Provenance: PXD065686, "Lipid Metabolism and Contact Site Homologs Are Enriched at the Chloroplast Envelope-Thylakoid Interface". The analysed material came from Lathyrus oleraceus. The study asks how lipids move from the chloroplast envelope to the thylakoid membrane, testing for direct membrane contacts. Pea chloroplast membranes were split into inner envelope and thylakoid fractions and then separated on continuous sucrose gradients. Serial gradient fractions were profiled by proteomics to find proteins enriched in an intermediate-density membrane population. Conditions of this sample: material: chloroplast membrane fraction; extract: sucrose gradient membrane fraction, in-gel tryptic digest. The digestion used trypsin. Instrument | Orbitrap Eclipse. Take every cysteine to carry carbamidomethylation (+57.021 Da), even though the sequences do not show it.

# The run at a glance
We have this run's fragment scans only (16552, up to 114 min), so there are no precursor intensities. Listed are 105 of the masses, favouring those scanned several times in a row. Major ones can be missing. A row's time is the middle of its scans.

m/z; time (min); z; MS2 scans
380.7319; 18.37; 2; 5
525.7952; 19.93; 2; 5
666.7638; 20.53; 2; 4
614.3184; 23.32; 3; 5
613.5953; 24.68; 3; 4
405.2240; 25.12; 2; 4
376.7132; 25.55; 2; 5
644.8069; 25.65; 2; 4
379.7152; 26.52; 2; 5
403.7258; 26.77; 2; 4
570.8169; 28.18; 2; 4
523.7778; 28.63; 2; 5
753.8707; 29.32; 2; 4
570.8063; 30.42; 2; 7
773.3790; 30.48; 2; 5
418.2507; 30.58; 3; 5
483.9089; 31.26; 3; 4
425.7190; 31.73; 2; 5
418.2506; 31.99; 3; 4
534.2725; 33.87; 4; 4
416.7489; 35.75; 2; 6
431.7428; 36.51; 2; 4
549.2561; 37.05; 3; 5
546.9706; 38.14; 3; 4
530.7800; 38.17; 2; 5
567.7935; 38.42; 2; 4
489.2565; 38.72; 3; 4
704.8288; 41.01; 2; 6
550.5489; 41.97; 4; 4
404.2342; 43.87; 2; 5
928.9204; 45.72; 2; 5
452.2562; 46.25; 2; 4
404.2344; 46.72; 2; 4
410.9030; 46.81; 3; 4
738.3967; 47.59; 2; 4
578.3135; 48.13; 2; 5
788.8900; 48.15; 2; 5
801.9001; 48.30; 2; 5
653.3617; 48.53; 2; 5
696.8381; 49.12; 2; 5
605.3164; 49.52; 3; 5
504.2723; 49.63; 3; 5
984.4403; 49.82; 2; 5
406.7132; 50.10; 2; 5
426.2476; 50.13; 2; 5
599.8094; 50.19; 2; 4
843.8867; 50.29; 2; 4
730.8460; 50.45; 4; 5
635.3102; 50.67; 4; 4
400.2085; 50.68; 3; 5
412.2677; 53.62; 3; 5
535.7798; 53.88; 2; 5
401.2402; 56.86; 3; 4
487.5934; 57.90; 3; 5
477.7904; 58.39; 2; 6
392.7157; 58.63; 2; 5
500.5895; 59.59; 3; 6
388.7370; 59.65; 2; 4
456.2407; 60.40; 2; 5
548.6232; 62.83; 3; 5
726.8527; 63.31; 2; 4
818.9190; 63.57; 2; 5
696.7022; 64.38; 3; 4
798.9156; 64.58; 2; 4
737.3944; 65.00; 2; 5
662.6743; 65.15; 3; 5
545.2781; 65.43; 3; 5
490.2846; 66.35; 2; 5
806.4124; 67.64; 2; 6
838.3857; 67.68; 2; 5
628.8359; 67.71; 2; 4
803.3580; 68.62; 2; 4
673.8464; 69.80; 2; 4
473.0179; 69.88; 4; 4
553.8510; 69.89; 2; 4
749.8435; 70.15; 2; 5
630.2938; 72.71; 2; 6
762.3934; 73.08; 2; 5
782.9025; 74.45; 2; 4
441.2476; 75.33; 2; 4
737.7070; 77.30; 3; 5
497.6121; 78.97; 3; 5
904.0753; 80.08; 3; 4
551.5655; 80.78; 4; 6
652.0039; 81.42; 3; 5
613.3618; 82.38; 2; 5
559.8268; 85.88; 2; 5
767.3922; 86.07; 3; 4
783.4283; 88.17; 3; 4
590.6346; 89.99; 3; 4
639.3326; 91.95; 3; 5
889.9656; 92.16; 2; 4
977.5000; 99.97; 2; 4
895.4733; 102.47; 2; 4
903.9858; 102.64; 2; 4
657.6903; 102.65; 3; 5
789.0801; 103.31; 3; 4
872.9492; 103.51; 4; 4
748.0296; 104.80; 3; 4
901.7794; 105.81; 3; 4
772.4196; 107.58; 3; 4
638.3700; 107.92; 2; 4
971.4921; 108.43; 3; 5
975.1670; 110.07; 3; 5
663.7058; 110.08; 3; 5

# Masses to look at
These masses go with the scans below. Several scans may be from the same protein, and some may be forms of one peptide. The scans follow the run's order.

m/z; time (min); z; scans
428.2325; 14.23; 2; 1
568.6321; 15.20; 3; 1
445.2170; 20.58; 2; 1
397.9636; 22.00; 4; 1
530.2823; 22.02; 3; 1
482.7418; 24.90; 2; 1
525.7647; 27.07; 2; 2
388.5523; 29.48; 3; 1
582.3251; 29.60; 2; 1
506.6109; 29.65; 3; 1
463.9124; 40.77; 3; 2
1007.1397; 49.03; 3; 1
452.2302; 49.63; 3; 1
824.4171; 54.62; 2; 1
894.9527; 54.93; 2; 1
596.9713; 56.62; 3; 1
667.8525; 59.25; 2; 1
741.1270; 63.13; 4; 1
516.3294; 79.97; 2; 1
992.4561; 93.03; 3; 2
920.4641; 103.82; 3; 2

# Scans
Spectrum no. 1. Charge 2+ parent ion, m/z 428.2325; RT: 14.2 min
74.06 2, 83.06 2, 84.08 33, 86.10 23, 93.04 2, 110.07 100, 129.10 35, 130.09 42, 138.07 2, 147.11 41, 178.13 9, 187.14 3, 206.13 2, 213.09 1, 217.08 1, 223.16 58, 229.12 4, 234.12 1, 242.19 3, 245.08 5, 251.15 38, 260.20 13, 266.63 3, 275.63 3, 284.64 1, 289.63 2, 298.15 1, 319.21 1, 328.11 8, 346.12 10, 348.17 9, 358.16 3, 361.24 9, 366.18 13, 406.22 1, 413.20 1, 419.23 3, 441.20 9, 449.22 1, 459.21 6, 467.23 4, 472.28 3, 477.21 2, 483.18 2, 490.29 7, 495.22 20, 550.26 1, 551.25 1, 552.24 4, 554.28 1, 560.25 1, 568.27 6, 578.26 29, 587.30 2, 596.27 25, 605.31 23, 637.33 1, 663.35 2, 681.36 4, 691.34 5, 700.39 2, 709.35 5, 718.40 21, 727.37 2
Interpreted peaks:
- y(1) +K, 147.11
- y(2) +L, 260.20
- y(3) +T, 361.24
- y(4) +E, 490.29
- y(5) +D, 605.31
- y(6) +I, 718.40
- b(2) +HI, 251.15
- b(3) +D, 366.18
- b(4) +E, 495.22
- b(5) +T, 596.27
- b(6) +L, 709.35
- y(1)-H2O, 129.10
- y(1)-NH3, 130.09
- y(2)-H2O, 242.19
- y(4)-H2O, 472.28
- y(5)-H2O, 587.30
- y(6)-H2O, 700.39
- b(3)-H2O, 348.17
- b(4)-H2O, 477.21
- b(5)-H2O, 578.26
- b(5)-H2O²⁺, 289.63
- b(6)-H2O, 691.34
- a(2), 223.16
- a(4), 467.23
- a(5), 568.27
- a(6), 681.36
- parent-H2O²⁺, 419.23
- internal-DE-CO, 217.08
- internal-ID, 229.12
- internal-DE, 245.08
- internal-DET-H2O, 328.11
- internal-DET, 346.12
- internal-IDE, 358.16
- internal-IDET, 459.21
- imm T, 74.06
- imm K-NH3, 84.08
- imm L/I, 86.10
- imm H, 110.07
Sequence: HIDETLK (prob. 0.99)

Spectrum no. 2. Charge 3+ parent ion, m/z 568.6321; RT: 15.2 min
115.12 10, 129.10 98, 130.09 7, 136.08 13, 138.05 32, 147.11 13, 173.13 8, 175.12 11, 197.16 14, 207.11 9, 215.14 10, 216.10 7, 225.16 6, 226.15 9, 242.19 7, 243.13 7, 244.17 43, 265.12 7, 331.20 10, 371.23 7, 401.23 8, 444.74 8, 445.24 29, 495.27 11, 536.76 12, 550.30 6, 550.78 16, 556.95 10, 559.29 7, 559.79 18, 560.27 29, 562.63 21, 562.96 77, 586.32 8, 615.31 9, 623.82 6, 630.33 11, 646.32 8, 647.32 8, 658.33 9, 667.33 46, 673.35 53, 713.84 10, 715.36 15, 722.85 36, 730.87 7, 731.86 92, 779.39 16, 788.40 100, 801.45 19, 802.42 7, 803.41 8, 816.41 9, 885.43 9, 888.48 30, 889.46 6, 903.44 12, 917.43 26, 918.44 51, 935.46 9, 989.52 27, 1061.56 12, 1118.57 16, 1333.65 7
Interpreted peaks:
- y(1) +K, 147.11
- y(2) +P, 244.17
- y(3) +S, 331.20
- y(4) +N, 445.24
- y(5) +D, 560.27
- y(6) +L, 673.35
- y(7) +K, 801.45
- y(7)²⁺, 401.23
- y(8) +S, 888.48
- y(8)²⁺, 444.74
- y(9) +T, 989.52
- y(9)²⁺, 495.27
- y(10) +E, 1118.57
- y(10)²⁺, 559.79
- y(11)²⁺ +Q, 623.82
- y(12) +S, 1333.65
- y(12)²⁺, 667.33
- y(13)²⁺ +E, 731.86
- y(14)²⁺ +L, 788.40
- b(2) +KL, 242.19
- b(3) +E, 371.23
- b(5) +SQ, 586.32
- b(6) +E, 715.36
- b(7) +T, 816.41
- b(8) +S, 903.44
- b(11)²⁺ +KLD, 630.33
- b(13)²⁺ +NS, 730.87
- b(14)²⁺ +P, 779.39
- y(1)-H2O, 129.10
- y(1)-NH3, 130.09
- y(2)-H2O, 226.15
- y(10)-H2O²⁺, 550.78
- y(11)-NH3²⁺, 615.31
- y(12)-H2O²⁺, 658.33
- y(13)-H2O²⁺, 722.85
- b(2)-NH3, 225.16
- b(8)-H2O, 885.43
- parent-H2O³⁺, 562.63
- parent-NH3³⁺, 562.96
- internal-LE-CO, 215.14
- internal-SQ, 216.10
- internal-LE, 243.13
Sequence: KLESQETSKLDNSPK (prob. 0.99)

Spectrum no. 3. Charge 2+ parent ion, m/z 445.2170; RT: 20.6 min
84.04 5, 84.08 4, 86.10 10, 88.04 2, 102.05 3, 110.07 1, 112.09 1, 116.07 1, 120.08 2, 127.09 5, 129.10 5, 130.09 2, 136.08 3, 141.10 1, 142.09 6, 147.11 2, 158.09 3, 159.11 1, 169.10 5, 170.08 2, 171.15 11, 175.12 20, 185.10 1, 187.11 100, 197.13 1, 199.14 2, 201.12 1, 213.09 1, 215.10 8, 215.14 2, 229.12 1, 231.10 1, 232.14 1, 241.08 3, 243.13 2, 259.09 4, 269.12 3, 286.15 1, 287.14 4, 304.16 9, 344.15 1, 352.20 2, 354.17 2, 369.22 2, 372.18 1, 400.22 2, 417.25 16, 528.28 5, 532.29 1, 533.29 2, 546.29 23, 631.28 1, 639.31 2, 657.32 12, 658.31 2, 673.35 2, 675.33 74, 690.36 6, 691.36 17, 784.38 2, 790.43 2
Interpreted peaks:
- y(1) +R, 175.12
- y(2) +E, 304.16
- y(3) +I, 417.25
- y(4) +E, 546.29
- y(5) +E, 675.33
- b(2) +DV, 215.10
- b(3) +E, 344.15
- y(1)-NH3, 158.09
- y(2)-H2O, 286.15
- y(2)-NH3, 287.14
- y(3)-NH3, 400.22
- y(4)-H2O, 528.28
- y(5)-H2O, 657.32
- y(5)-NH3, 658.31
- a(1), 88.04
- a(2), 187.11
- internal-VE-CO, 201.12
- internal-EI-CO, 215.14
- internal-VE, 229.12
- internal-EE-CO, 231.10
- internal-EE-H2O, 241.08
- internal-EI, 243.13
- internal-EE, 259.09
- internal-EEI-H2O, 354.17
- internal-EEI, 372.18
- imm E-H2O, 84.04
- imm L/I, 86.10
- imm E, 102.05
- imm R-NH3, 112.09
Sequence: DVEEIER (prob. 0.99)

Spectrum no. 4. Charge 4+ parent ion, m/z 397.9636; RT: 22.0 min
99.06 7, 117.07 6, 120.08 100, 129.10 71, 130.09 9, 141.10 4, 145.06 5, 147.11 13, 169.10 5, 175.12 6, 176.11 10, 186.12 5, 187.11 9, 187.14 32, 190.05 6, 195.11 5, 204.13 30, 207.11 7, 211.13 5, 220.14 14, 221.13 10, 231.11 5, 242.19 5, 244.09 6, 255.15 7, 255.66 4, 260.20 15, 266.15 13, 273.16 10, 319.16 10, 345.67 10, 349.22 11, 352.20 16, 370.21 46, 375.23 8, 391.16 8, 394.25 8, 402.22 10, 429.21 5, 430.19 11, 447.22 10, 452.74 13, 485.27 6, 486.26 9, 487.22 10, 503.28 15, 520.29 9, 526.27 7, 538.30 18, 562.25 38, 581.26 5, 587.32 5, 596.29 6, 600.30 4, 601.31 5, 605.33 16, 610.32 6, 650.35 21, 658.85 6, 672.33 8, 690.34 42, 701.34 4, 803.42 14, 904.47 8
Interpreted peaks:
- y(1) +K, 147.11
- y(2) +G, 204.13
- y(3) +D, 319.16
- y(4) +Q, 447.22
- y(5) +D, 562.25
- y(6) +K, 690.34
- y(6)²⁺, 345.67
- y(7) +L, 803.42
- y(7)²⁺, 402.22
- y(8) +T, 904.47
- y(8)²⁺, 452.74
- y(9)²⁺ +F, 526.27
- y(11)²⁺ +PA, 610.32
- y(12)²⁺ +P, 658.85
- b(2) +GS, 145.06
- b(3) +K, 273.16
- b(4) +P, 370.21
- b(6) +PA, 538.30
- y(1)-H2O, 129.10
- y(1)-NH3, 130.09
- y(2)-H2O, 186.12
- y(2)-NH3, 187.11
- y(4)-H2O, 429.21
- y(4)-NH3, 430.19
- y(6)-H2O, 672.33
- y(11)-H2O²⁺, 601.31
- b(3)-H2O, 255.15
- b(4)-H2O, 352.20
- b(6)-H2O, 520.29
- a(2), 117.07
- internal-PA-CO, 141.10
- internal-PA, 169.10
- internal-PP, 195.11
- internal-LK, 242.19
- internal-DQ, 244.09
- internal-PPA, 266.15
- internal-KPPA, 394.25
- internal-LKDQ, 485.27
- internal-KDQD, 487.22
- imm F, 120.08
Sequence: GSKPPAFTLKDQDGK (prob. 0.99)

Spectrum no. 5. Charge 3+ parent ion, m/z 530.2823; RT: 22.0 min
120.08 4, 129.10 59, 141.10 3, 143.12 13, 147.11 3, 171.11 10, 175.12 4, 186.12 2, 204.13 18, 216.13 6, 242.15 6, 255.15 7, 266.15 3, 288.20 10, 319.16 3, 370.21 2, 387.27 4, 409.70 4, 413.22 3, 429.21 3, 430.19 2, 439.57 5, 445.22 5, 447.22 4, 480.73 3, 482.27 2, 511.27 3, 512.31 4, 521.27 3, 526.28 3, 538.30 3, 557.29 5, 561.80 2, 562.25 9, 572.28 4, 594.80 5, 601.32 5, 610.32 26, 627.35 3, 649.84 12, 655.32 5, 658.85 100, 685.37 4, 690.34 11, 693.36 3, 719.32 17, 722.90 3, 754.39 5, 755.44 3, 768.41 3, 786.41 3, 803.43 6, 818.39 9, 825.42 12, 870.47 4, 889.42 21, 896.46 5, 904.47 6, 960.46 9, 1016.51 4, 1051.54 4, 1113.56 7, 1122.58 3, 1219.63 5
The same neutral mass as scan 4, in a different charge state and at about the same time. Recurring here: scan 4's y(4), y(5), y(6), y(7), y(8), y(9)²⁺, y(11)²⁺ and y(12)²⁺.
Interpreted peaks:
- y(1) +K, 147.11
- y(2) +G, 204.13
- y(3) +D, 319.16
- y(4) +Q, 447.22
- y(5) +D, 562.25
- y(6) +K, 690.34
- y(7) +L, 803.43
- y(8) +T, 904.47
- y(9) +F, 1051.54
- y(9)²⁺, 526.28
- y(10) +A, 1122.58
- y(10)²⁺, 561.80
- y(11) +P, 1219.63
- y(11)²⁺, 610.32
- y(12)²⁺ +P, 658.85
- y(12)³⁺, 439.57
- y(13)²⁺ +K, 722.90
- y(13)³⁺, 482.27
- b(4), 370.21
- b(6) +PA, 538.30
- b(7) +F, 685.37
- b(8) +T, 786.41
- b(13)²⁺, 693.36
- y(1)-H2O, 129.10
- y(2)-H2O, 186.12
- y(4)-H2O, 429.21
- y(4)-NH3, 430.19
- y(11)-H2O²⁺, 601.32
- y(12)-H2O²⁺, 649.84
- b(3)-H2O, 255.15
- b(6)-NH3, 521.27
- b(8)-H2O, 768.41
- internal-SK, 216.13
- internal-PPA, 266.15
- internal-PPAF, 413.22
- internal-PPAFTL, 627.35
- imm F, 120.08
Sequence: GSKPPAFTLKDQDGK (prob. 0.99)

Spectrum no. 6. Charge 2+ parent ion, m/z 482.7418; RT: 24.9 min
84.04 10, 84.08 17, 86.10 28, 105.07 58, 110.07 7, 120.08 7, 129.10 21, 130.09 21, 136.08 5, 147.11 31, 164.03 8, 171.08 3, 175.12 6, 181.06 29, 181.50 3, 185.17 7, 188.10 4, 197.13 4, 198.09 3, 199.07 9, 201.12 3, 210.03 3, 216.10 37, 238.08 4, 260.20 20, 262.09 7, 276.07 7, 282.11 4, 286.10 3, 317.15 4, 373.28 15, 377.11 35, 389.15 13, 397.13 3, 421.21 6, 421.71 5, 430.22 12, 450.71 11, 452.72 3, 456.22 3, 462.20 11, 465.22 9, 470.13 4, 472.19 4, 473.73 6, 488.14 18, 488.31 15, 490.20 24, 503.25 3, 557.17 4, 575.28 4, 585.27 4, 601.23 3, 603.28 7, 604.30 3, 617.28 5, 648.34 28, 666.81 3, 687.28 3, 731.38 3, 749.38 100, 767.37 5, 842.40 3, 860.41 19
Interpreted peaks:
- y(1) +K, 147.11
- y(2) +L, 260.20
- y(3) +L, 373.28
- y(4) +D, 488.31
- y(5) +C, 648.34
- y(6) +T, 749.38
- b(2) +SQ, 216.10
- b(3) +T, 317.15
- y(1)-H2O, 129.10
- y(1)-NH3, 130.09
- y(6)-H2O, 731.38
- y(7)-NH3, 860.41
- y(7)-H2O²⁺, 430.22
- b(2)-H2O, 198.09
- b(2)-NH3, 199.07
- b(6)-H2O, 687.28
- a(2), 188.10
- parent-H2O²⁺, 473.73
- internal-TC, 262.09
- internal-CD, 276.07
- internal-TCD, 377.11
- internal-CDL, 389.15
- internal-TCDL, 490.20
- imm Q-NH3, 84.04
- imm K-NH3, 84.08
- imm L/I, 86.10
Sequence: SQTCDLLK (prob. 0.99)

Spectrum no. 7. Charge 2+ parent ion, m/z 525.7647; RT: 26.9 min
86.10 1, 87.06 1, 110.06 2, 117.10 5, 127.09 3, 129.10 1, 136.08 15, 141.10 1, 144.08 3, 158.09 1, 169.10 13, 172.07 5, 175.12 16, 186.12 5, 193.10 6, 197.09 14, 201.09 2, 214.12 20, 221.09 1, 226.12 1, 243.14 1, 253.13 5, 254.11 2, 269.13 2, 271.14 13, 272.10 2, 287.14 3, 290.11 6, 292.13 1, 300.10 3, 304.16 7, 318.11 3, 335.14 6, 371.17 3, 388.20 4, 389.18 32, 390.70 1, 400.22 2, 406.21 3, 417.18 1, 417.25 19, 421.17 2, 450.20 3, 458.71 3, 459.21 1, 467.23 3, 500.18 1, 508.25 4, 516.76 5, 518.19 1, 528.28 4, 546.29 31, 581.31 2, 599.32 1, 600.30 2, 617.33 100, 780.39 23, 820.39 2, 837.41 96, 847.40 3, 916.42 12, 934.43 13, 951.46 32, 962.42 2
Interpreted peaks:
- y(1) +R, 175.12
- y(2) +E, 304.16
- y(3) +I, 417.25
- y(4) +E, 546.29
- y(5) +A, 617.33
- y(6) +Y, 780.39
- y(6)²⁺, 390.70
- y(7) +G, 837.41
- y(8) +N, 951.46
- b(2) +VN, 214.12
- b(3) +G, 271.14
- y(1)-NH3, 158.09
- y(2)-NH3, 287.14
- y(3)-NH3, 400.22
- y(4)-H2O, 528.28
- y(5)-H2O, 599.32
- y(5)-NH3, 600.30
- y(7)-NH3, 820.39
- y(8)-NH3, 934.43
- y(8)-H2O²⁺, 467.23
- b(2)-NH3, 197.09
- b(3)-H2O, 253.13
- b(3)-NH3, 254.11
- b(4)-NH3, 417.18
- a(2), 186.12
- parent-H2O²⁺, 516.76
- internal-NG-CO, 144.08
- internal-NG, 172.07
- internal-GY-CO, 193.10
- internal-AE, 201.09
- internal-GY, 221.09
- internal-EI, 243.14
- internal-GYA, 292.13
- internal-NGY, 335.14
- internal-GYAE, 421.17
- imm L/I, 86.10
- imm N, 87.06
- imm Y, 136.08
Sequence: VNGYAEIER (prob. 0.99)

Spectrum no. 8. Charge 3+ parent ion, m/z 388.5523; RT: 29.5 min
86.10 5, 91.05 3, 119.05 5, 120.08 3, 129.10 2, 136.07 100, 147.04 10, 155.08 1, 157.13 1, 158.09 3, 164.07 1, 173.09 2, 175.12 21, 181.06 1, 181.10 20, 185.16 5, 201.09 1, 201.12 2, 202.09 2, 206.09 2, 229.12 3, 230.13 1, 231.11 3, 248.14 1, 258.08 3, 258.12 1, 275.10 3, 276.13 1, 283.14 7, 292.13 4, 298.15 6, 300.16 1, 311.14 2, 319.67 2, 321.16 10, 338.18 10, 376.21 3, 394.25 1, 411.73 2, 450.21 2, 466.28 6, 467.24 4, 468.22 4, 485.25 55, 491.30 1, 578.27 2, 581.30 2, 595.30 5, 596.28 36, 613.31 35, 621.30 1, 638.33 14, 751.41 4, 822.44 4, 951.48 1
Interpreted peaks:
- y(1) +R, 175.12
- y(2) +Y, 338.18
- y(3) +K, 466.28
- y(4) +D, 581.30
- y(5) +G, 638.33
- y(5)²⁺, 319.67
- y(6) +I, 751.41
- y(6)²⁺, 376.21
- y(7) +A, 822.44
- y(7)²⁺, 411.73
- y(8) +E, 951.48
- y(1)-NH3, 158.09
- y(2)-NH3, 321.16
- y(5)-NH3, 621.30
- y(8)-H2O²⁺, 467.24
- a(2), 185.16
- internal-EA-CO, 173.09
- internal-EA, 201.09
- internal-VE-CO, 201.12
- internal-VE, 229.12
- internal-VEA, 300.16
- imm L/I, 86.10
- imm Y, 136.07
Sequence: LVEAIGDKYR (prob. 0.99)

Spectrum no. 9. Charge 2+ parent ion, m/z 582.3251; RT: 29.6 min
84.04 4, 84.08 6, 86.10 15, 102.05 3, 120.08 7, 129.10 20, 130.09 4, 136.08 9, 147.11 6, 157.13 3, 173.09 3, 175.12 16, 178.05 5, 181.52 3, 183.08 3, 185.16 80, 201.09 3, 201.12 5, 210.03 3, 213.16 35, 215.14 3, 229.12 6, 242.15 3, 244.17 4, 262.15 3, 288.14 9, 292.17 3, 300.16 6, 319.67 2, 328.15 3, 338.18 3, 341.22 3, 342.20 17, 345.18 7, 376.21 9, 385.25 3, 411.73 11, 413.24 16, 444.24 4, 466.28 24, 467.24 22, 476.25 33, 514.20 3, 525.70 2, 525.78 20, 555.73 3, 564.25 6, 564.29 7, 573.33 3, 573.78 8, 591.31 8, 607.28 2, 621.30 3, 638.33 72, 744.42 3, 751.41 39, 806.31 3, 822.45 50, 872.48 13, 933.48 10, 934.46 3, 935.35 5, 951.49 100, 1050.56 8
Same neutral mass as scan 8, in a different charge state and at about the same time. Shared peaks include that scan's y(3), y(5), y(5)²⁺, y(6), y(6)²⁺, y(7), y(7)²⁺ and y(8).
Interpreted peaks:
- y(1) +R, 175.12
- y(2) +Y, 338.18
- y(3) +K, 466.28
- y(5) +GD, 638.33
- y(5)²⁺, 319.67
- y(6) +I, 751.41
- y(6)²⁺, 376.21
- y(7) +A, 822.45
- y(7)²⁺, 411.73
- y(8) +E, 951.49
- y(8)²⁺, 476.25
- y(9) +V, 1050.56
- y(9)²⁺, 525.78
- b(2) +LV, 213.16
- b(3) +E, 342.20
- b(4) +A, 413.24
- y(5)-NH3, 621.30
- y(8)-H2O, 933.48
- y(8)-NH3, 934.46
- y(8)-H2O²⁺, 467.24
- a(2), 185.16
- a(4), 385.25
- internal-EA-CO, 173.09
- internal-EA-H2O, 183.08
- internal-EA, 201.09
- internal-VE-CO, 201.12
- internal-VE, 229.12
- internal-AIG, 242.15
- internal-KY, 292.17
- internal-VEA, 300.16
- imm E-H2O, 84.04
- imm K-NH3, 84.08
- imm L/I, 86.10
- imm E, 102.05
- imm Y, 136.08
Sequence: LVEAIGDKYR (prob. 0.99)

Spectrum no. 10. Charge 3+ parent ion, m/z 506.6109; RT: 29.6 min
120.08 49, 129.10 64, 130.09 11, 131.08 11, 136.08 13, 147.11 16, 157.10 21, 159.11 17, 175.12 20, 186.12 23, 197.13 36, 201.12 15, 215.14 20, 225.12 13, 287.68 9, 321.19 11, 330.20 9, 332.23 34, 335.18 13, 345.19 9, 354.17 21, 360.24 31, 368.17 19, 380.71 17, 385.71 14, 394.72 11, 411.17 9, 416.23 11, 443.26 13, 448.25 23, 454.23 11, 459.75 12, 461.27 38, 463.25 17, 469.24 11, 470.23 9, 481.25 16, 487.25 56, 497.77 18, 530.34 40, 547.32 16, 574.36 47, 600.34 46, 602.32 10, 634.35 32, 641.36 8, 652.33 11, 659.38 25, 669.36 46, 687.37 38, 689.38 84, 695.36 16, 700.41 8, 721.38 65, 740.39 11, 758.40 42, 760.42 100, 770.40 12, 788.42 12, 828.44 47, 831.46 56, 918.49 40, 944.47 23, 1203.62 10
Interpreted peaks:
- y(1) +K, 147.11
- y(3) +GK, 332.23
- y(4) +E, 461.27
- y(5) +L, 574.36
- y(5)²⁺, 287.68
- y(6) +D, 689.38
- y(6)²⁺, 345.19
- y(7) +A, 760.42
- y(7)²⁺, 380.71
- y(8) +A, 831.46
- y(8)²⁺, 416.23
- y(9) +S, 918.49
- y(9)²⁺, 459.75
- y(12) +GDL, 1203.62
- y(12)²⁺, 602.32
- y(14)²⁺ +SV, 695.36
- b(5), 487.25
- b(6) +L, 600.34
- b(7) +S, 687.37
- b(8) +A, 758.40
- b(10) +AD, 944.47
- y(1)-H2O, 129.10
- y(1)-NH3, 130.09
- y(4)-H2O, 443.26
- b(5)-H2O, 469.24
- b(5)-NH3, 470.23
- b(7)-H2O, 669.36
- b(7)-H2O²⁺, 335.18
- b(8)-H2O, 740.39
- internal-VG, 157.10
- internal-GK, 186.12
- internal-LS, 201.12
Sequence: KSVGDLSAADLEGKK (prob. 0.99)

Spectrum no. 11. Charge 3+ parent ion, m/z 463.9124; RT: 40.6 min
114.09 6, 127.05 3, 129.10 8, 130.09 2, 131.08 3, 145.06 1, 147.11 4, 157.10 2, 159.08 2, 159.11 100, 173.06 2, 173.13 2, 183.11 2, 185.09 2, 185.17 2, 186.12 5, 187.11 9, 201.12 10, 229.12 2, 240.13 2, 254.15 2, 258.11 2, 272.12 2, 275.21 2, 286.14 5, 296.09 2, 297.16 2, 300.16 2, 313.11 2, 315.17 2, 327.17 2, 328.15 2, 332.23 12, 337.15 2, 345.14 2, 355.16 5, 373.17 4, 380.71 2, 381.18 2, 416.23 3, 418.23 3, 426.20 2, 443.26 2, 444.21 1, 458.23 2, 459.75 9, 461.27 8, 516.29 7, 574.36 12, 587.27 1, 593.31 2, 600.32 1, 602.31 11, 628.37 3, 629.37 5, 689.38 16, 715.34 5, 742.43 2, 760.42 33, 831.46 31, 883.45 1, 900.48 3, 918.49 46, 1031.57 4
Compared with scan 10, this peptide measures about 128.10 Da lighter. Recurring here: scan 10's y(6), y(7), y(7)²⁺, y(8), y(8)²⁺, y(9), y(9)²⁺ and y(12)²⁺.
Interpreted peaks:
- y(1) +K, 147.11
- y(2) +K, 275.21
- y(3) +G, 332.23
- y(4) +E, 461.27
- y(5) +L, 574.36
- y(6) +D, 689.38
- y(7) +A, 760.42
- y(7)²⁺, 380.71
- y(8) +A, 831.46
- y(8)²⁺, 416.23
- y(9) +S, 918.49
- y(9)²⁺, 459.75
- y(10) +L, 1031.57
- y(10)²⁺, 516.29
- y(12)²⁺ +GD, 602.31
- b(2) +SV, 187.11
- y(1)-H2O, 129.10
- y(1)-NH3, 130.09
- y(4)-H2O, 443.26
- y(9)-H2O, 900.48
- y(12)-H2O²⁺, 593.31
- a(2), 159.11
- internal-SA-CO, 131.08
- internal-GD-CO, 145.06
- internal-VG, 157.10
- internal-SA, 159.08
- internal-GD, 173.06
- internal-LS-CO, 173.13
- internal-LS-H2O, 183.11
- internal-GK, 186.12
- internal-LS, 201.12
- internal-DL, 229.12
- internal-AAD, 258.11
- internal-VGD, 272.12
- internal-GDL, 286.14
- internal-EGK-H2O, 297.16
- internal-ADL, 300.16
- internal-EGK, 315.17
- internal-SAAD, 345.14
- internal-GDLS, 373.17
Sequence: SVGDLSAADLEGKK (prob. 0.99)

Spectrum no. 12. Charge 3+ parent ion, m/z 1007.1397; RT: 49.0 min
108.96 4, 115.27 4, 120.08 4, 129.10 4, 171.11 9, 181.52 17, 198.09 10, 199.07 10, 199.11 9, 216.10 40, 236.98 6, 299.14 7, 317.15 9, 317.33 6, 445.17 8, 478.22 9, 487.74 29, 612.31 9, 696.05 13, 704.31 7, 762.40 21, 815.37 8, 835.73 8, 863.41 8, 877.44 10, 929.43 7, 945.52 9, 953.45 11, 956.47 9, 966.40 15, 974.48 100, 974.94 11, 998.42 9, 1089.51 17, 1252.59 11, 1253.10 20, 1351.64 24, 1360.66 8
Interpreted peaks: -
Sequence: not identified

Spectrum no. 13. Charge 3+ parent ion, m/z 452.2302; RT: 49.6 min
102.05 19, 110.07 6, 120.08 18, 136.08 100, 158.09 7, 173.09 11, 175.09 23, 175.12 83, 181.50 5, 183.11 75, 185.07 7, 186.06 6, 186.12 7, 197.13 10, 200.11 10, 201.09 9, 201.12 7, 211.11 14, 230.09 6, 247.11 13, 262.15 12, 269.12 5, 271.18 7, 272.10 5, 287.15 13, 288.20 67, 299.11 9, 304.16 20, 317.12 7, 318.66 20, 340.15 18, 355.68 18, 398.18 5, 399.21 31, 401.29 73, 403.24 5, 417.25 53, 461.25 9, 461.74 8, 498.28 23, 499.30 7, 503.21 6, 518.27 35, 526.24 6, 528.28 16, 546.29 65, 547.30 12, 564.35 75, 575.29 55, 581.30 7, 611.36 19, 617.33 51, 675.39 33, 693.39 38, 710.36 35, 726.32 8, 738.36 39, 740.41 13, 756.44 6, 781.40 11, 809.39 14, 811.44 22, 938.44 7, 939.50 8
Compared with scan 7, the neutral mass is about 304.15 Da heavier. Recurring here: that scan's y(1), y(2), y(3), y(4) and y(5). Shifted by that mass: that scan's b(2) to 518.27 (b(4) here), b(3) to 575.29 (b(5) here).
Interpreted peaks:
- y(1) +R, 175.12
- y(2) +E, 304.16
- y(3) +I, 417.25
- y(4) +E, 546.29
- y(5) +A, 617.33
- b(3) +FRV, 403.24
- b(4) +N(deam), 518.27
- b(5) +G, 575.29
- b(6) +Y, 738.36
- b(7) +A, 809.39
- b(8) +E, 938.44
- y(1)-NH3, 158.09
- y(4)-H2O, 528.28
- b(2)-NH3, 287.15
- a(5), 547.30
- a(6), 710.36
- a(7), 781.40
- internal-AE-CO, 173.09
- internal-AE, 201.09
- imm E, 102.05
- imm F, 120.08
- imm Y, 136.08
Sequence: FRVN(deam)GYAEIER (prob. 0.99)

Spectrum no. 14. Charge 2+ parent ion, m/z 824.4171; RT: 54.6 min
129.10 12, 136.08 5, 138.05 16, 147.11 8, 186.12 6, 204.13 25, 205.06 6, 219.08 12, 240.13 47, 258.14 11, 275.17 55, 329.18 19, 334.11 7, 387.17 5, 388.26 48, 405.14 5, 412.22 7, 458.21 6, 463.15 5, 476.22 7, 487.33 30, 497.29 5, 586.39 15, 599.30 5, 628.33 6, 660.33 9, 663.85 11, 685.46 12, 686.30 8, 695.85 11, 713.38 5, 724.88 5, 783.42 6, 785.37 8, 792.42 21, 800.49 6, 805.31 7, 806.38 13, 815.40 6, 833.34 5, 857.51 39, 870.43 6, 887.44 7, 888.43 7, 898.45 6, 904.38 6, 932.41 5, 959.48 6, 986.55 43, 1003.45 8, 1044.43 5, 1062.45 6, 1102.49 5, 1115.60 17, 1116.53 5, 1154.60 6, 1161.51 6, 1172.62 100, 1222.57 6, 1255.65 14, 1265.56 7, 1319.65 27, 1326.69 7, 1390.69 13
Interpreted peaks:
- y(1) +K, 147.11
- y(2) +G, 204.13
- y(3) +A, 275.17
- y(4) +I, 388.26
- y(5) +V, 487.33
- y(6) +V, 586.39
- y(7) +V, 685.46
- y(8) +D, 800.49
- y(9) +G, 857.51
- y(10) +E, 986.55
- y(11) +E, 1115.60
- y(12) +G, 1172.62
- y(13) +M(ox), 1319.65
- y(13)²⁺, 660.33
- y(14) +A, 1390.69
- y(14)²⁺, 695.85
- b(3) +ASV, 258.14
- b(4) +A, 329.18
- b(5) +M(ox), 476.22
- b(11), 1062.45
- b(12) +V, 1161.51
- y(1)-H2O, 129.10
- y(2)-H2O, 186.12
- y(12)-H2O, 1154.60
- y(13)-CH4SO, 1255.65
- y(13)-CH4SO²⁺, 628.33
- y(14)-CH4SO, 1326.69
- y(14)-CH4SO²⁺, 663.85
- b(3)-H2O, 240.13
- b(5)-CH4SO, 412.22
- b(5)-H2O, 458.21
- b(11)-H2O, 1044.43
- parent-CH4SO²⁺, 792.42
- internal-M(ox)G, 205.06
- internal-AM(ox), 219.08
- internal-M(ox)GE, 334.11
- internal-AM(ox)GE, 405.14
- internal-M(ox)GEE, 463.15
Sequence: ASVAM(ox)GEEGDVVVIAGK (prob. 0.99)

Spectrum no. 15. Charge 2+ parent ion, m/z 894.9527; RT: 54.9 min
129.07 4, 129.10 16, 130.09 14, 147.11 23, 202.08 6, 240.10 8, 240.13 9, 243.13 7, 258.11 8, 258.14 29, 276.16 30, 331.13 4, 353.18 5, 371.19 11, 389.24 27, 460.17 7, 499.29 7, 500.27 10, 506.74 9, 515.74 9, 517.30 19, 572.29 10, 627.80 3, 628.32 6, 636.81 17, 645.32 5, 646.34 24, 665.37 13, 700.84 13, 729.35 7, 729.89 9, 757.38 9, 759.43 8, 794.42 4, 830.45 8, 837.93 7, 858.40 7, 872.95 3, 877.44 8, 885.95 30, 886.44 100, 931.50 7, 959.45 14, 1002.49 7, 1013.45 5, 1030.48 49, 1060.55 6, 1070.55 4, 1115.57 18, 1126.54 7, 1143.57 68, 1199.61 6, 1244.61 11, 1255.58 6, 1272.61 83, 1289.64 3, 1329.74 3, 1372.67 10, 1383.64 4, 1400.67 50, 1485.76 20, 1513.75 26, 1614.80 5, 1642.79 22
Interpreted peaks:
- y(1) +K, 147.11
- y(2) +E, 276.16
- y(3) +L, 389.24
- y(4) +Q, 517.30
- y(5) +E, 646.34
- y(6) +I, 759.43
- y(9) +ETA, 1060.55
- y(11) +LR, 1329.74
- y(11)²⁺, 665.37
- y(12)²⁺ +E, 729.89
- y(13)²⁺ +E, 794.42
- y(14)²⁺ +S, 837.93
- b(2) +NS, 202.08
- b(3) +E, 331.13
- b(4) +E, 460.17
- b(6) +LR, 729.35
- b(7) +E, 858.40
- b(8) +T, 959.45
- b(9) +A, 1030.48
- b(9)²⁺, 515.74
- b(10) +I, 1143.57
- b(10)²⁺, 572.29
- b(11) +E, 1272.61
- b(11)²⁺, 636.81
- b(12) +Q, 1400.67
- b(12)²⁺, 700.84
- b(13) +L, 1513.75
- b(13)²⁺, 757.38
- b(14) +E, 1642.79
- y(1)-H2O, 129.10
- y(1)-NH3, 130.09
- y(2)-H2O, 258.14
- y(4)-H2O, 499.29
- y(4)-NH3, 500.27
- b(9)-NH3, 1013.45
- b(9)-H2O²⁺, 506.74
- b(10)-NH3, 1126.54
- b(11)-NH3, 1255.58
- b(11)-H2O²⁺, 627.80
- b(12)-NH3, 1383.64
- a(9), 1002.49
- a(10), 1115.57
- a(11), 1244.61
- a(12), 1372.67
- a(13), 1485.76
- a(14), 1614.80
- parent-H2O²⁺, 885.95
- parent-NH3²⁺, 886.44
- internal-EQ-H2O, 240.10
- internal-EL, 243.13
- internal-EQ, 258.11
- internal-IEQ-H2O, 353.18
- internal-IEQ, 371.19
Sequence: NSEELRETAIEQLEK (prob. 0.99)

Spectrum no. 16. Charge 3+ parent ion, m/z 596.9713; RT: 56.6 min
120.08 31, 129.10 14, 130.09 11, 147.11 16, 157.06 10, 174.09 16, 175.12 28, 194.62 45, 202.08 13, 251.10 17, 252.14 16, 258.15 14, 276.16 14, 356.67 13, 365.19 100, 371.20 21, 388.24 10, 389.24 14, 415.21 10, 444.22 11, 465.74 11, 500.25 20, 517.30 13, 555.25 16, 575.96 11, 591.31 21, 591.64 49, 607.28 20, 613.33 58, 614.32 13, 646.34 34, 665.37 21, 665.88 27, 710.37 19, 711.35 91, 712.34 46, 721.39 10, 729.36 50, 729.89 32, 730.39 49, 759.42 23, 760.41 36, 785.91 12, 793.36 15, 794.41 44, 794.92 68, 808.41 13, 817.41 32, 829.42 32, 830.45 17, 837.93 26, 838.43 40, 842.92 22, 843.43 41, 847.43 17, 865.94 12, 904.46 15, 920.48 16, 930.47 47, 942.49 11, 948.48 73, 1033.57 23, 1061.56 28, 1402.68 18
The same neutral mass as scan 15, at another charge, but 2 min later. Shared peaks include scan 15's y(2), y(3), y(4), y(5), y(6), y(11)²⁺, y(12)²⁺ and y(14)²⁺.
Interpreted peaks:
- y(1) +K, 147.11
- y(2) +E, 276.16
- y(3) +L, 389.24
- y(4) +Q, 517.30
- y(5) +E, 646.34
- y(6) +I, 759.42
- y(11)²⁺, 665.37
- y(12)²⁺ +E, 729.89
- y(14)²⁺ +SE, 837.93
- b(2) +NS, 202.08
- y(1)-H2O, 129.10
- y(1)-NH3, 130.09
- y(2)-H2O, 258.15
- y(14)-NH3²⁺, 829.42
- a(2), 174.09
- y(11)²⁺ M+1, 665.88
- y(12)²⁺ M+1, 730.39
- y(14)²⁺ M+1, 838.43
Sequence: NSEELRETAIEQLEK (prob. 0.99)
Likely co-fragmented peptide: RVDELFSTIPEDGRR [z=3] - y(1) 175.12, b(3) 371.20, y(3) 388.24, b(5) 613.33, y(6) 729.36, b(7) 847.43, b(8) 948.48, b(9) 1061.56, b(12) 1402.68

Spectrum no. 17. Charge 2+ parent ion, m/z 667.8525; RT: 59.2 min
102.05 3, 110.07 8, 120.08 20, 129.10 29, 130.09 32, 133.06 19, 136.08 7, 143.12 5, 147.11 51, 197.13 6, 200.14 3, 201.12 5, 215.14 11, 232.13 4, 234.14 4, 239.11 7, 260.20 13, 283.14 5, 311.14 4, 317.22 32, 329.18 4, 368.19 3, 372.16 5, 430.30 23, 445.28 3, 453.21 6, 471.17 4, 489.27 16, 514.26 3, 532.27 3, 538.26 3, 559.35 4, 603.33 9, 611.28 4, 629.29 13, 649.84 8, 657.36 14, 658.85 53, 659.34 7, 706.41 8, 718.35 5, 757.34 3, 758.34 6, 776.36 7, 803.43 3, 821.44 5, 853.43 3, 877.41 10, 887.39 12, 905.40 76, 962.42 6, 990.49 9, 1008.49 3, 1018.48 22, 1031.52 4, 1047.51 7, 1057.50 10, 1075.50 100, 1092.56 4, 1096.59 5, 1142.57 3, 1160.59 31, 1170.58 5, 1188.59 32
Interpreted peaks:
- y(1) +K, 147.11
- y(2) +I, 260.20
- y(3) +G, 317.22
- y(4) +I, 430.30
- y(5) +E, 559.35
- y(6) +F, 706.41
- y(7) +D, 821.44
- y(8)²⁺ +R, 489.27
- y(9) +D, 1092.56
- y(10)²⁺ +I, 603.33
- b(4), 514.26
- b(5) +D, 629.29
- b(6) +F, 776.36
- b(7) +E, 905.40
- b(7)²⁺, 453.21
- b(8) +I, 1018.48
- b(9) +G, 1075.50
- b(9)²⁺, 538.26
- b(10) +I, 1188.59
- y(1)-H2O, 129.10
- y(1)-NH3, 130.09
- y(7)-H2O, 803.43
- b(5)-H2O, 611.28
- b(6)-H2O, 758.34
- b(7)-H2O, 887.39
- b(9)-H2O, 1057.50
- b(10)-H2O, 1170.58
- a(1), 102.05
- a(2), 215.14
- a(7), 877.41
- a(8), 990.49
- a(9), 1047.51
- a(10), 1160.59
- parent-H2O²⁺, 658.85
- parent-NH3²⁺, 659.34
- imm F, 120.08
Sequence: EIDRDFEIGIK (prob. 0.99)

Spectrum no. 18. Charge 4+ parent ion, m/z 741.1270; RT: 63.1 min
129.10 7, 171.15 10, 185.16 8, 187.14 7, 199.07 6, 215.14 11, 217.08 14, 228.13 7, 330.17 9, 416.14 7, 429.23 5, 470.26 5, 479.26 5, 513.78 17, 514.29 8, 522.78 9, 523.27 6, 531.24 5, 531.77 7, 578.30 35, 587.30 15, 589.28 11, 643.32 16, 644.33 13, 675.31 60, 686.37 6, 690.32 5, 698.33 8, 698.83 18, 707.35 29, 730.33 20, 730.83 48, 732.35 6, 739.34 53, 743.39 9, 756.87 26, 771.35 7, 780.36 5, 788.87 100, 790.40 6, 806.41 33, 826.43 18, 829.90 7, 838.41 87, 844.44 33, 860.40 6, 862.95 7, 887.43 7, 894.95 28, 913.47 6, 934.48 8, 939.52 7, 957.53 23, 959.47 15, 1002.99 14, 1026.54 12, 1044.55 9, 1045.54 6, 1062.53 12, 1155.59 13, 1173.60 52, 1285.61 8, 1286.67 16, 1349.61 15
Interpreted peaks:
- y(5), 707.35
- y(6) +V, 806.41
- y(7) +Q, 934.48
- y(8) +Q, 1062.53
- y(8)²⁺, 531.77
- y(9)²⁺ +D, 589.28
- y(11) +GD, 1349.61
- y(11)²⁺, 675.31
- y(12)²⁺ +Q, 739.34
- y(13)²⁺ +V, 788.87
- y(14)²⁺ +V, 838.41
- y(15)²⁺ +I, 894.95
- y(16)²⁺ +E, 959.47
- y(17)²⁺ +S, 1002.99
- b(2) +LT, 215.14
- b(6), 686.37
- b(7) +G, 743.39
- b(8) +T, 844.44
- b(9) +L, 957.53
- b(9)²⁺, 479.26
- b(10) +S, 1044.55
- b(10)²⁺, 522.78
- b(11) +E, 1173.60
- b(11)²⁺, 587.30
- y(1)-H2O, 129.10
- y(5)-NH3, 690.32
- y(11)-CH4SO, 1285.61
- y(12)-H2O²⁺, 730.33
- y(12)-NH3²⁺, 730.83
- y(13)-CH4SO²⁺, 756.87
- y(13)-NH3²⁺, 780.36
- y(14)-NH3²⁺, 829.90
- y(15)-CH4SO²⁺, 862.95
- b(8)-H2O, 826.43
- b(9)-H2O, 939.52
- b(9)-H2O²⁺, 470.26
- b(10)-H2O, 1026.54
- b(10)-H2O²⁺, 513.78
- b(11)-H2O, 1155.59
- a(2), 187.14
- internal-SE-H2O, 199.07
- internal-SE, 217.08
- internal-VQ, 228.13
- internal-LSE, 330.17
- internal-QGDD, 416.14
- internal-SEIV, 429.23
Sequence: LTVKEDGTLSEIVVQGDDQQVEQM(ox)RK (prob. 0.99)

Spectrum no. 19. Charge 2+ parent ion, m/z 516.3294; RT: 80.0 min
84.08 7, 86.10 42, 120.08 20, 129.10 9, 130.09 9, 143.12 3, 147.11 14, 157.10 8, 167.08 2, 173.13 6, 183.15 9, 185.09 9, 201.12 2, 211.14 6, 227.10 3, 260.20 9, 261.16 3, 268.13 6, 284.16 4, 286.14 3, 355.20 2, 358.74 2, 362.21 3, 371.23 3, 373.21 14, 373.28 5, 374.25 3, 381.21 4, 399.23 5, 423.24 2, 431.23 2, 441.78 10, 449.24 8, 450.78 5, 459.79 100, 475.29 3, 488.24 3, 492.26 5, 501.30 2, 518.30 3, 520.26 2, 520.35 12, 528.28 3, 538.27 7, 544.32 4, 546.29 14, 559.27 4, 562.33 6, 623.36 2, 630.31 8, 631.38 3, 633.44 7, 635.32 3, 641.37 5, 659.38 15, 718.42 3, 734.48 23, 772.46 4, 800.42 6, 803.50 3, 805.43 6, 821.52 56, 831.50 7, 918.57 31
Interpreted peaks:
- y(1) +K, 147.11
- y(2) +I, 260.20
- y(3) +I, 373.28
- y(4) +F, 520.35
- y(5) +I, 633.44
- y(6) +T, 734.48
- y(7) +S, 821.52
- y(8) +P, 918.57
- y(8)²⁺, 459.79
- b(2) +IP, 211.14
- b(4) +ST, 399.23
- b(6) +IF, 659.38
- b(7) +I, 772.46
- y(1)-H2O, 129.10
- y(1)-NH3, 130.09
- y(6)-H2O²⁺, 358.74
- y(7)-H2O, 803.50
- y(8)-H2O²⁺, 450.78
- b(4)-H2O, 381.21
- b(6)-H2O, 641.37
- a(2), 183.15
- a(4), 371.23
- a(6), 631.38
- internal-PS-CO, 157.10
- internal-PS-H2O, 167.08
- internal-PS, 185.09
- internal-IF, 261.16
- internal-PST-H2O, 268.13
- internal-PST, 286.14
- internal-TIF, 362.21
- internal-IFI, 374.25
- internal-STIF, 449.24
- internal-TIFI, 475.29
- internal-PSTIF, 546.29
- imm K-NH3, 84.08
- imm L/I, 86.10
- imm F, 120.08
Sequence: IPSTIFIIK (prob. 0.99)

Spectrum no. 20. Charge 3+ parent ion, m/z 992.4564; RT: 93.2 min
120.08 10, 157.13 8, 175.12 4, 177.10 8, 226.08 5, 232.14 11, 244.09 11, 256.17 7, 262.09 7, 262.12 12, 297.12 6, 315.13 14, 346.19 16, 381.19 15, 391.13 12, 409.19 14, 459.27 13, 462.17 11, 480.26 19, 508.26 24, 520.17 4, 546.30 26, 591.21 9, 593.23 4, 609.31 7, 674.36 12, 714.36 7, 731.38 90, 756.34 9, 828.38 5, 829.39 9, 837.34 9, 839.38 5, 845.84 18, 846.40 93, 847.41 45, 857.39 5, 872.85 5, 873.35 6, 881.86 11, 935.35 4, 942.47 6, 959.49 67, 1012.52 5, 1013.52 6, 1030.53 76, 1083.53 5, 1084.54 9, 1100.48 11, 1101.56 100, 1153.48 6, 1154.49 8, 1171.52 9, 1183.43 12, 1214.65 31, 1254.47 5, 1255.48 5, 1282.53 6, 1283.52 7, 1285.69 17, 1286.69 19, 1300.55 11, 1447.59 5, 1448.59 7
Interpreted peaks:
- y(1) +R, 175.12
- y(2) +G, 232.14
- y(3) +N, 346.19
- y(4) +L, 459.27
- y(5) +S, 546.30
- y(6) +Q, 674.36
- y(7) +G, 731.38
- y(9) +LD, 959.49
- y(10) +A, 1030.53
- y(11) +A, 1101.56
- y(12) +I, 1214.65
- y(13) +A, 1285.69
- b(3) +GFG, 262.12
- b(4) +F, 409.19
- b(5) +V, 508.26
- b(6) +T, 609.31
- b(7) +M(ox), 756.34
- b(8) +T, 857.39
- b(10) +NE, 1100.48
- b(11) +A, 1171.52
- b(12) +E, 1300.55
- b(13) +M(ox), 1447.59
- y(7)-NH3, 714.36
- y(8)-NH3, 829.39
- y(9)-NH3, 942.47
- y(10)-H2O, 1012.52
- y(10)-NH3, 1013.52
- y(11)-NH3, 1084.54
- b(8)-H2O, 839.38
- b(11)-NH3, 1154.49
- b(12)-NH3, 1283.52
- a(2), 177.10
- a(4), 381.19
- a(5), 480.26
- internal-NE-H2O, 226.08
- internal-NE, 244.09
- internal-AIA, 256.17
- internal-M(ox)N, 262.09
- internal-NEA-H2O, 297.12
- internal-NEA, 315.13
- internal-EM(ox)N, 391.13
- internal-AEM(ox)N, 462.17
- internal-EM(ox)NE, 520.17
- imm F, 120.08
- y(13) M+1, 1286.69
- b(13) M+1, 1448.59
Sequence: GFGFVTM(ox)TNEAEM(ox)NEAIAALDGQSLNGR (prob. 0.99)

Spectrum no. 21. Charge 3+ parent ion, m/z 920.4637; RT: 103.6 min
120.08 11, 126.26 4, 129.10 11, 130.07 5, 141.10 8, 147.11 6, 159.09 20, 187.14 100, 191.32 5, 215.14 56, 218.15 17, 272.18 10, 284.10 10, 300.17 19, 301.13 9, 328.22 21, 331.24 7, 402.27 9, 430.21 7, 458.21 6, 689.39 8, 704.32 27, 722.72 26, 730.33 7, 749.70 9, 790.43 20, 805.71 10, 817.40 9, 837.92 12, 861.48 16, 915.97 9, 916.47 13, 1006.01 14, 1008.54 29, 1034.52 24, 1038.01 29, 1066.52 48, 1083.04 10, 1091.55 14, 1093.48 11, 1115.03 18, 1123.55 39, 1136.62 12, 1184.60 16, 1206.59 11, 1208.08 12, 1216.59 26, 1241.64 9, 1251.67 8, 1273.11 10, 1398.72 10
Interpreted peaks:
- y(1) +K, 147.11
- y(2) +A, 218.15
- y(3) +I, 331.24
- y(4) +A, 402.27
- y(7) +GTE, 689.39
- y(8) +T, 790.43
- y(9) +A, 861.48
- y(10) +F, 1008.54
- y(11) +K, 1136.62
- y(12) +D, 1251.67
- y(13) +F, 1398.72
- y(15)²⁺ +FE, 837.92
- y(17)²⁺ +GV, 915.97
- y(19)²⁺ +PM(ox), 1038.01
- y(20)²⁺ +G, 1066.52
- y(21)²⁺ +N, 1123.55
- y(22)²⁺ +W, 1216.59
- y(23)²⁺ +I, 1273.11
- b(2) +TI, 215.14
- b(3) +I, 328.22
- b(20)²⁺, 1115.03
- y(1)-H2O, 129.10
- y(19)-CH4SO²⁺, 1006.01
- y(20)-CH4SO²⁺, 1034.52
- y(21)-CH4SO²⁺, 1091.55
- y(22)-NH3²⁺, 1208.08
- b(22)-NH3²⁺, 1206.59
- a(2), 187.14
- internal-IW-CO, 272.18
- internal-IW, 300.17
- internal-WN, 301.13
- imm F, 120.08
- imm W, 159.09
- y(17)²⁺ M+1, 916.47
Sequence: TIIWNGPM(ox)GVFEFDKFATGTEAIAK (prob. 0.99)

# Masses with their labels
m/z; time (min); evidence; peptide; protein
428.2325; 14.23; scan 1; HIDETLK; Peroxiredoxin Q, chloroplastic (A0A9D5AKE0)
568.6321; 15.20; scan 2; KLESQETSKLDNSPK; Peptidyl-prolyl cis-trans isomerase (A0A9D4WB51)
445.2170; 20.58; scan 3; DVEEIER; UDP-N-acetylmuramoyl-L-alanyl-D-glutamate--2,6-diaminopimelate ligase MurE homolog, chloroplastic (A0A9D4ZSV2)
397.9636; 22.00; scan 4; GSKPPAFTLKDQDGK; Peroxiredoxin Q, chloroplastic (A0A9D5AKE0)
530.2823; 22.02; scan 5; GSKPPAFTLKDQDGK; Peroxiredoxin Q, chloroplastic (A0A9D5AKE0)
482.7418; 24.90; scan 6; SQTCDLLK; RCK N-terminal domain-containing protein (A0A9D4W978)
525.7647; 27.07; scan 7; VNGYAEIER; atpF
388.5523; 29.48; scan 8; LVEAIGDKYR; Zinc metalloprotease egy1 (A0A9D5B2Z6)
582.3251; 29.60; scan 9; LVEAIGDKYR; Zinc metalloprotease egy1 (A0A9D5B2Z6)
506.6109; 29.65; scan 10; KSVGDLSAADLEGKK; Phosphoglycerate kinase (A0A9D5B9J8)
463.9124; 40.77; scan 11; SVGDLSAADLEGKK; Phosphoglycerate kinase (A0A9D5B9J8)
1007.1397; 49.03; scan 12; unknown; -
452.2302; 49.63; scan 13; FRVN(deam)GYAEIER; atpF
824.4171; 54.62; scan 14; ASVAM(ox)GEEGDVVVIAGK; UDP-N-acetylmuramoyl-L-alanyl-D-glutamate--2,6-diaminopimelate ligase MurE homolog, chloroplastic (A0A9D4ZSV2)
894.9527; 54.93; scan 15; NSEELRETAIEQLEK; atpF
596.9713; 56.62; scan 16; NSEELRETAIEQLEK; atpF
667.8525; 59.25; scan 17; EIDRDFEIGIK; Uncharacterized protein (A0A9D4VRY9)
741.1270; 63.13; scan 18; LTVKEDGTLSEIVVQGDDQQVEQM(ox)RK; Protein COFACTOR ASSEMBLY OF COMPLEX C SUBUNIT B ccb1 (A0A9D4Y0G2)
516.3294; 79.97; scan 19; IPSTIFIIK; Protein CHAPERONE-LIKE PROTEIN OF POR1, chloroplastic (A0A9D4XCA9)
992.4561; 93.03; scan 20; GFGFVTM(ox)TNEAEM(ox)NEAIAALDGQSLNGR; RNA-binding protein cp31b (A0A9D4XEC0)
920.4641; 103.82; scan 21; TIIWNGPM(ox)GVFEFDKFATGTEAIAK; Phosphoglycerate kinase (A0A9D5B9J8)

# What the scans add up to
- Scans 1, 4 and 5: 2 peptides of Peroxiredoxin Q, chloroplastic (KIW84_040684, A0A9D5AKE0). These scans cover residues 79-93 and 212-218 of its 223 residues.
- Scans 3 and 14: 2 peptides of UDP-N-acetylmuramoyl-L-alanyl-D-glutamate--2,6-diaminopimelate ligase MurE homolog, chloroplastic (KIW84_070875, A0A9D4ZSV2). These scans cover residues 171-177 and 691-707 of its 756 residues.
- Scans 7, 13, 15 and 16: 3 peptides of ATP synthase subunit b, chloroplastic (atpF, P08214). These scans cover residues 55-69 and 84-94 of its 172 residues.
- Scans 10, 11 and 21: 3 peptides of Phosphoglycerate kinase (KIW84_010283, A0A9D5B9J8). These scans cover residues 79-93 and 391-415 of its 480 residues.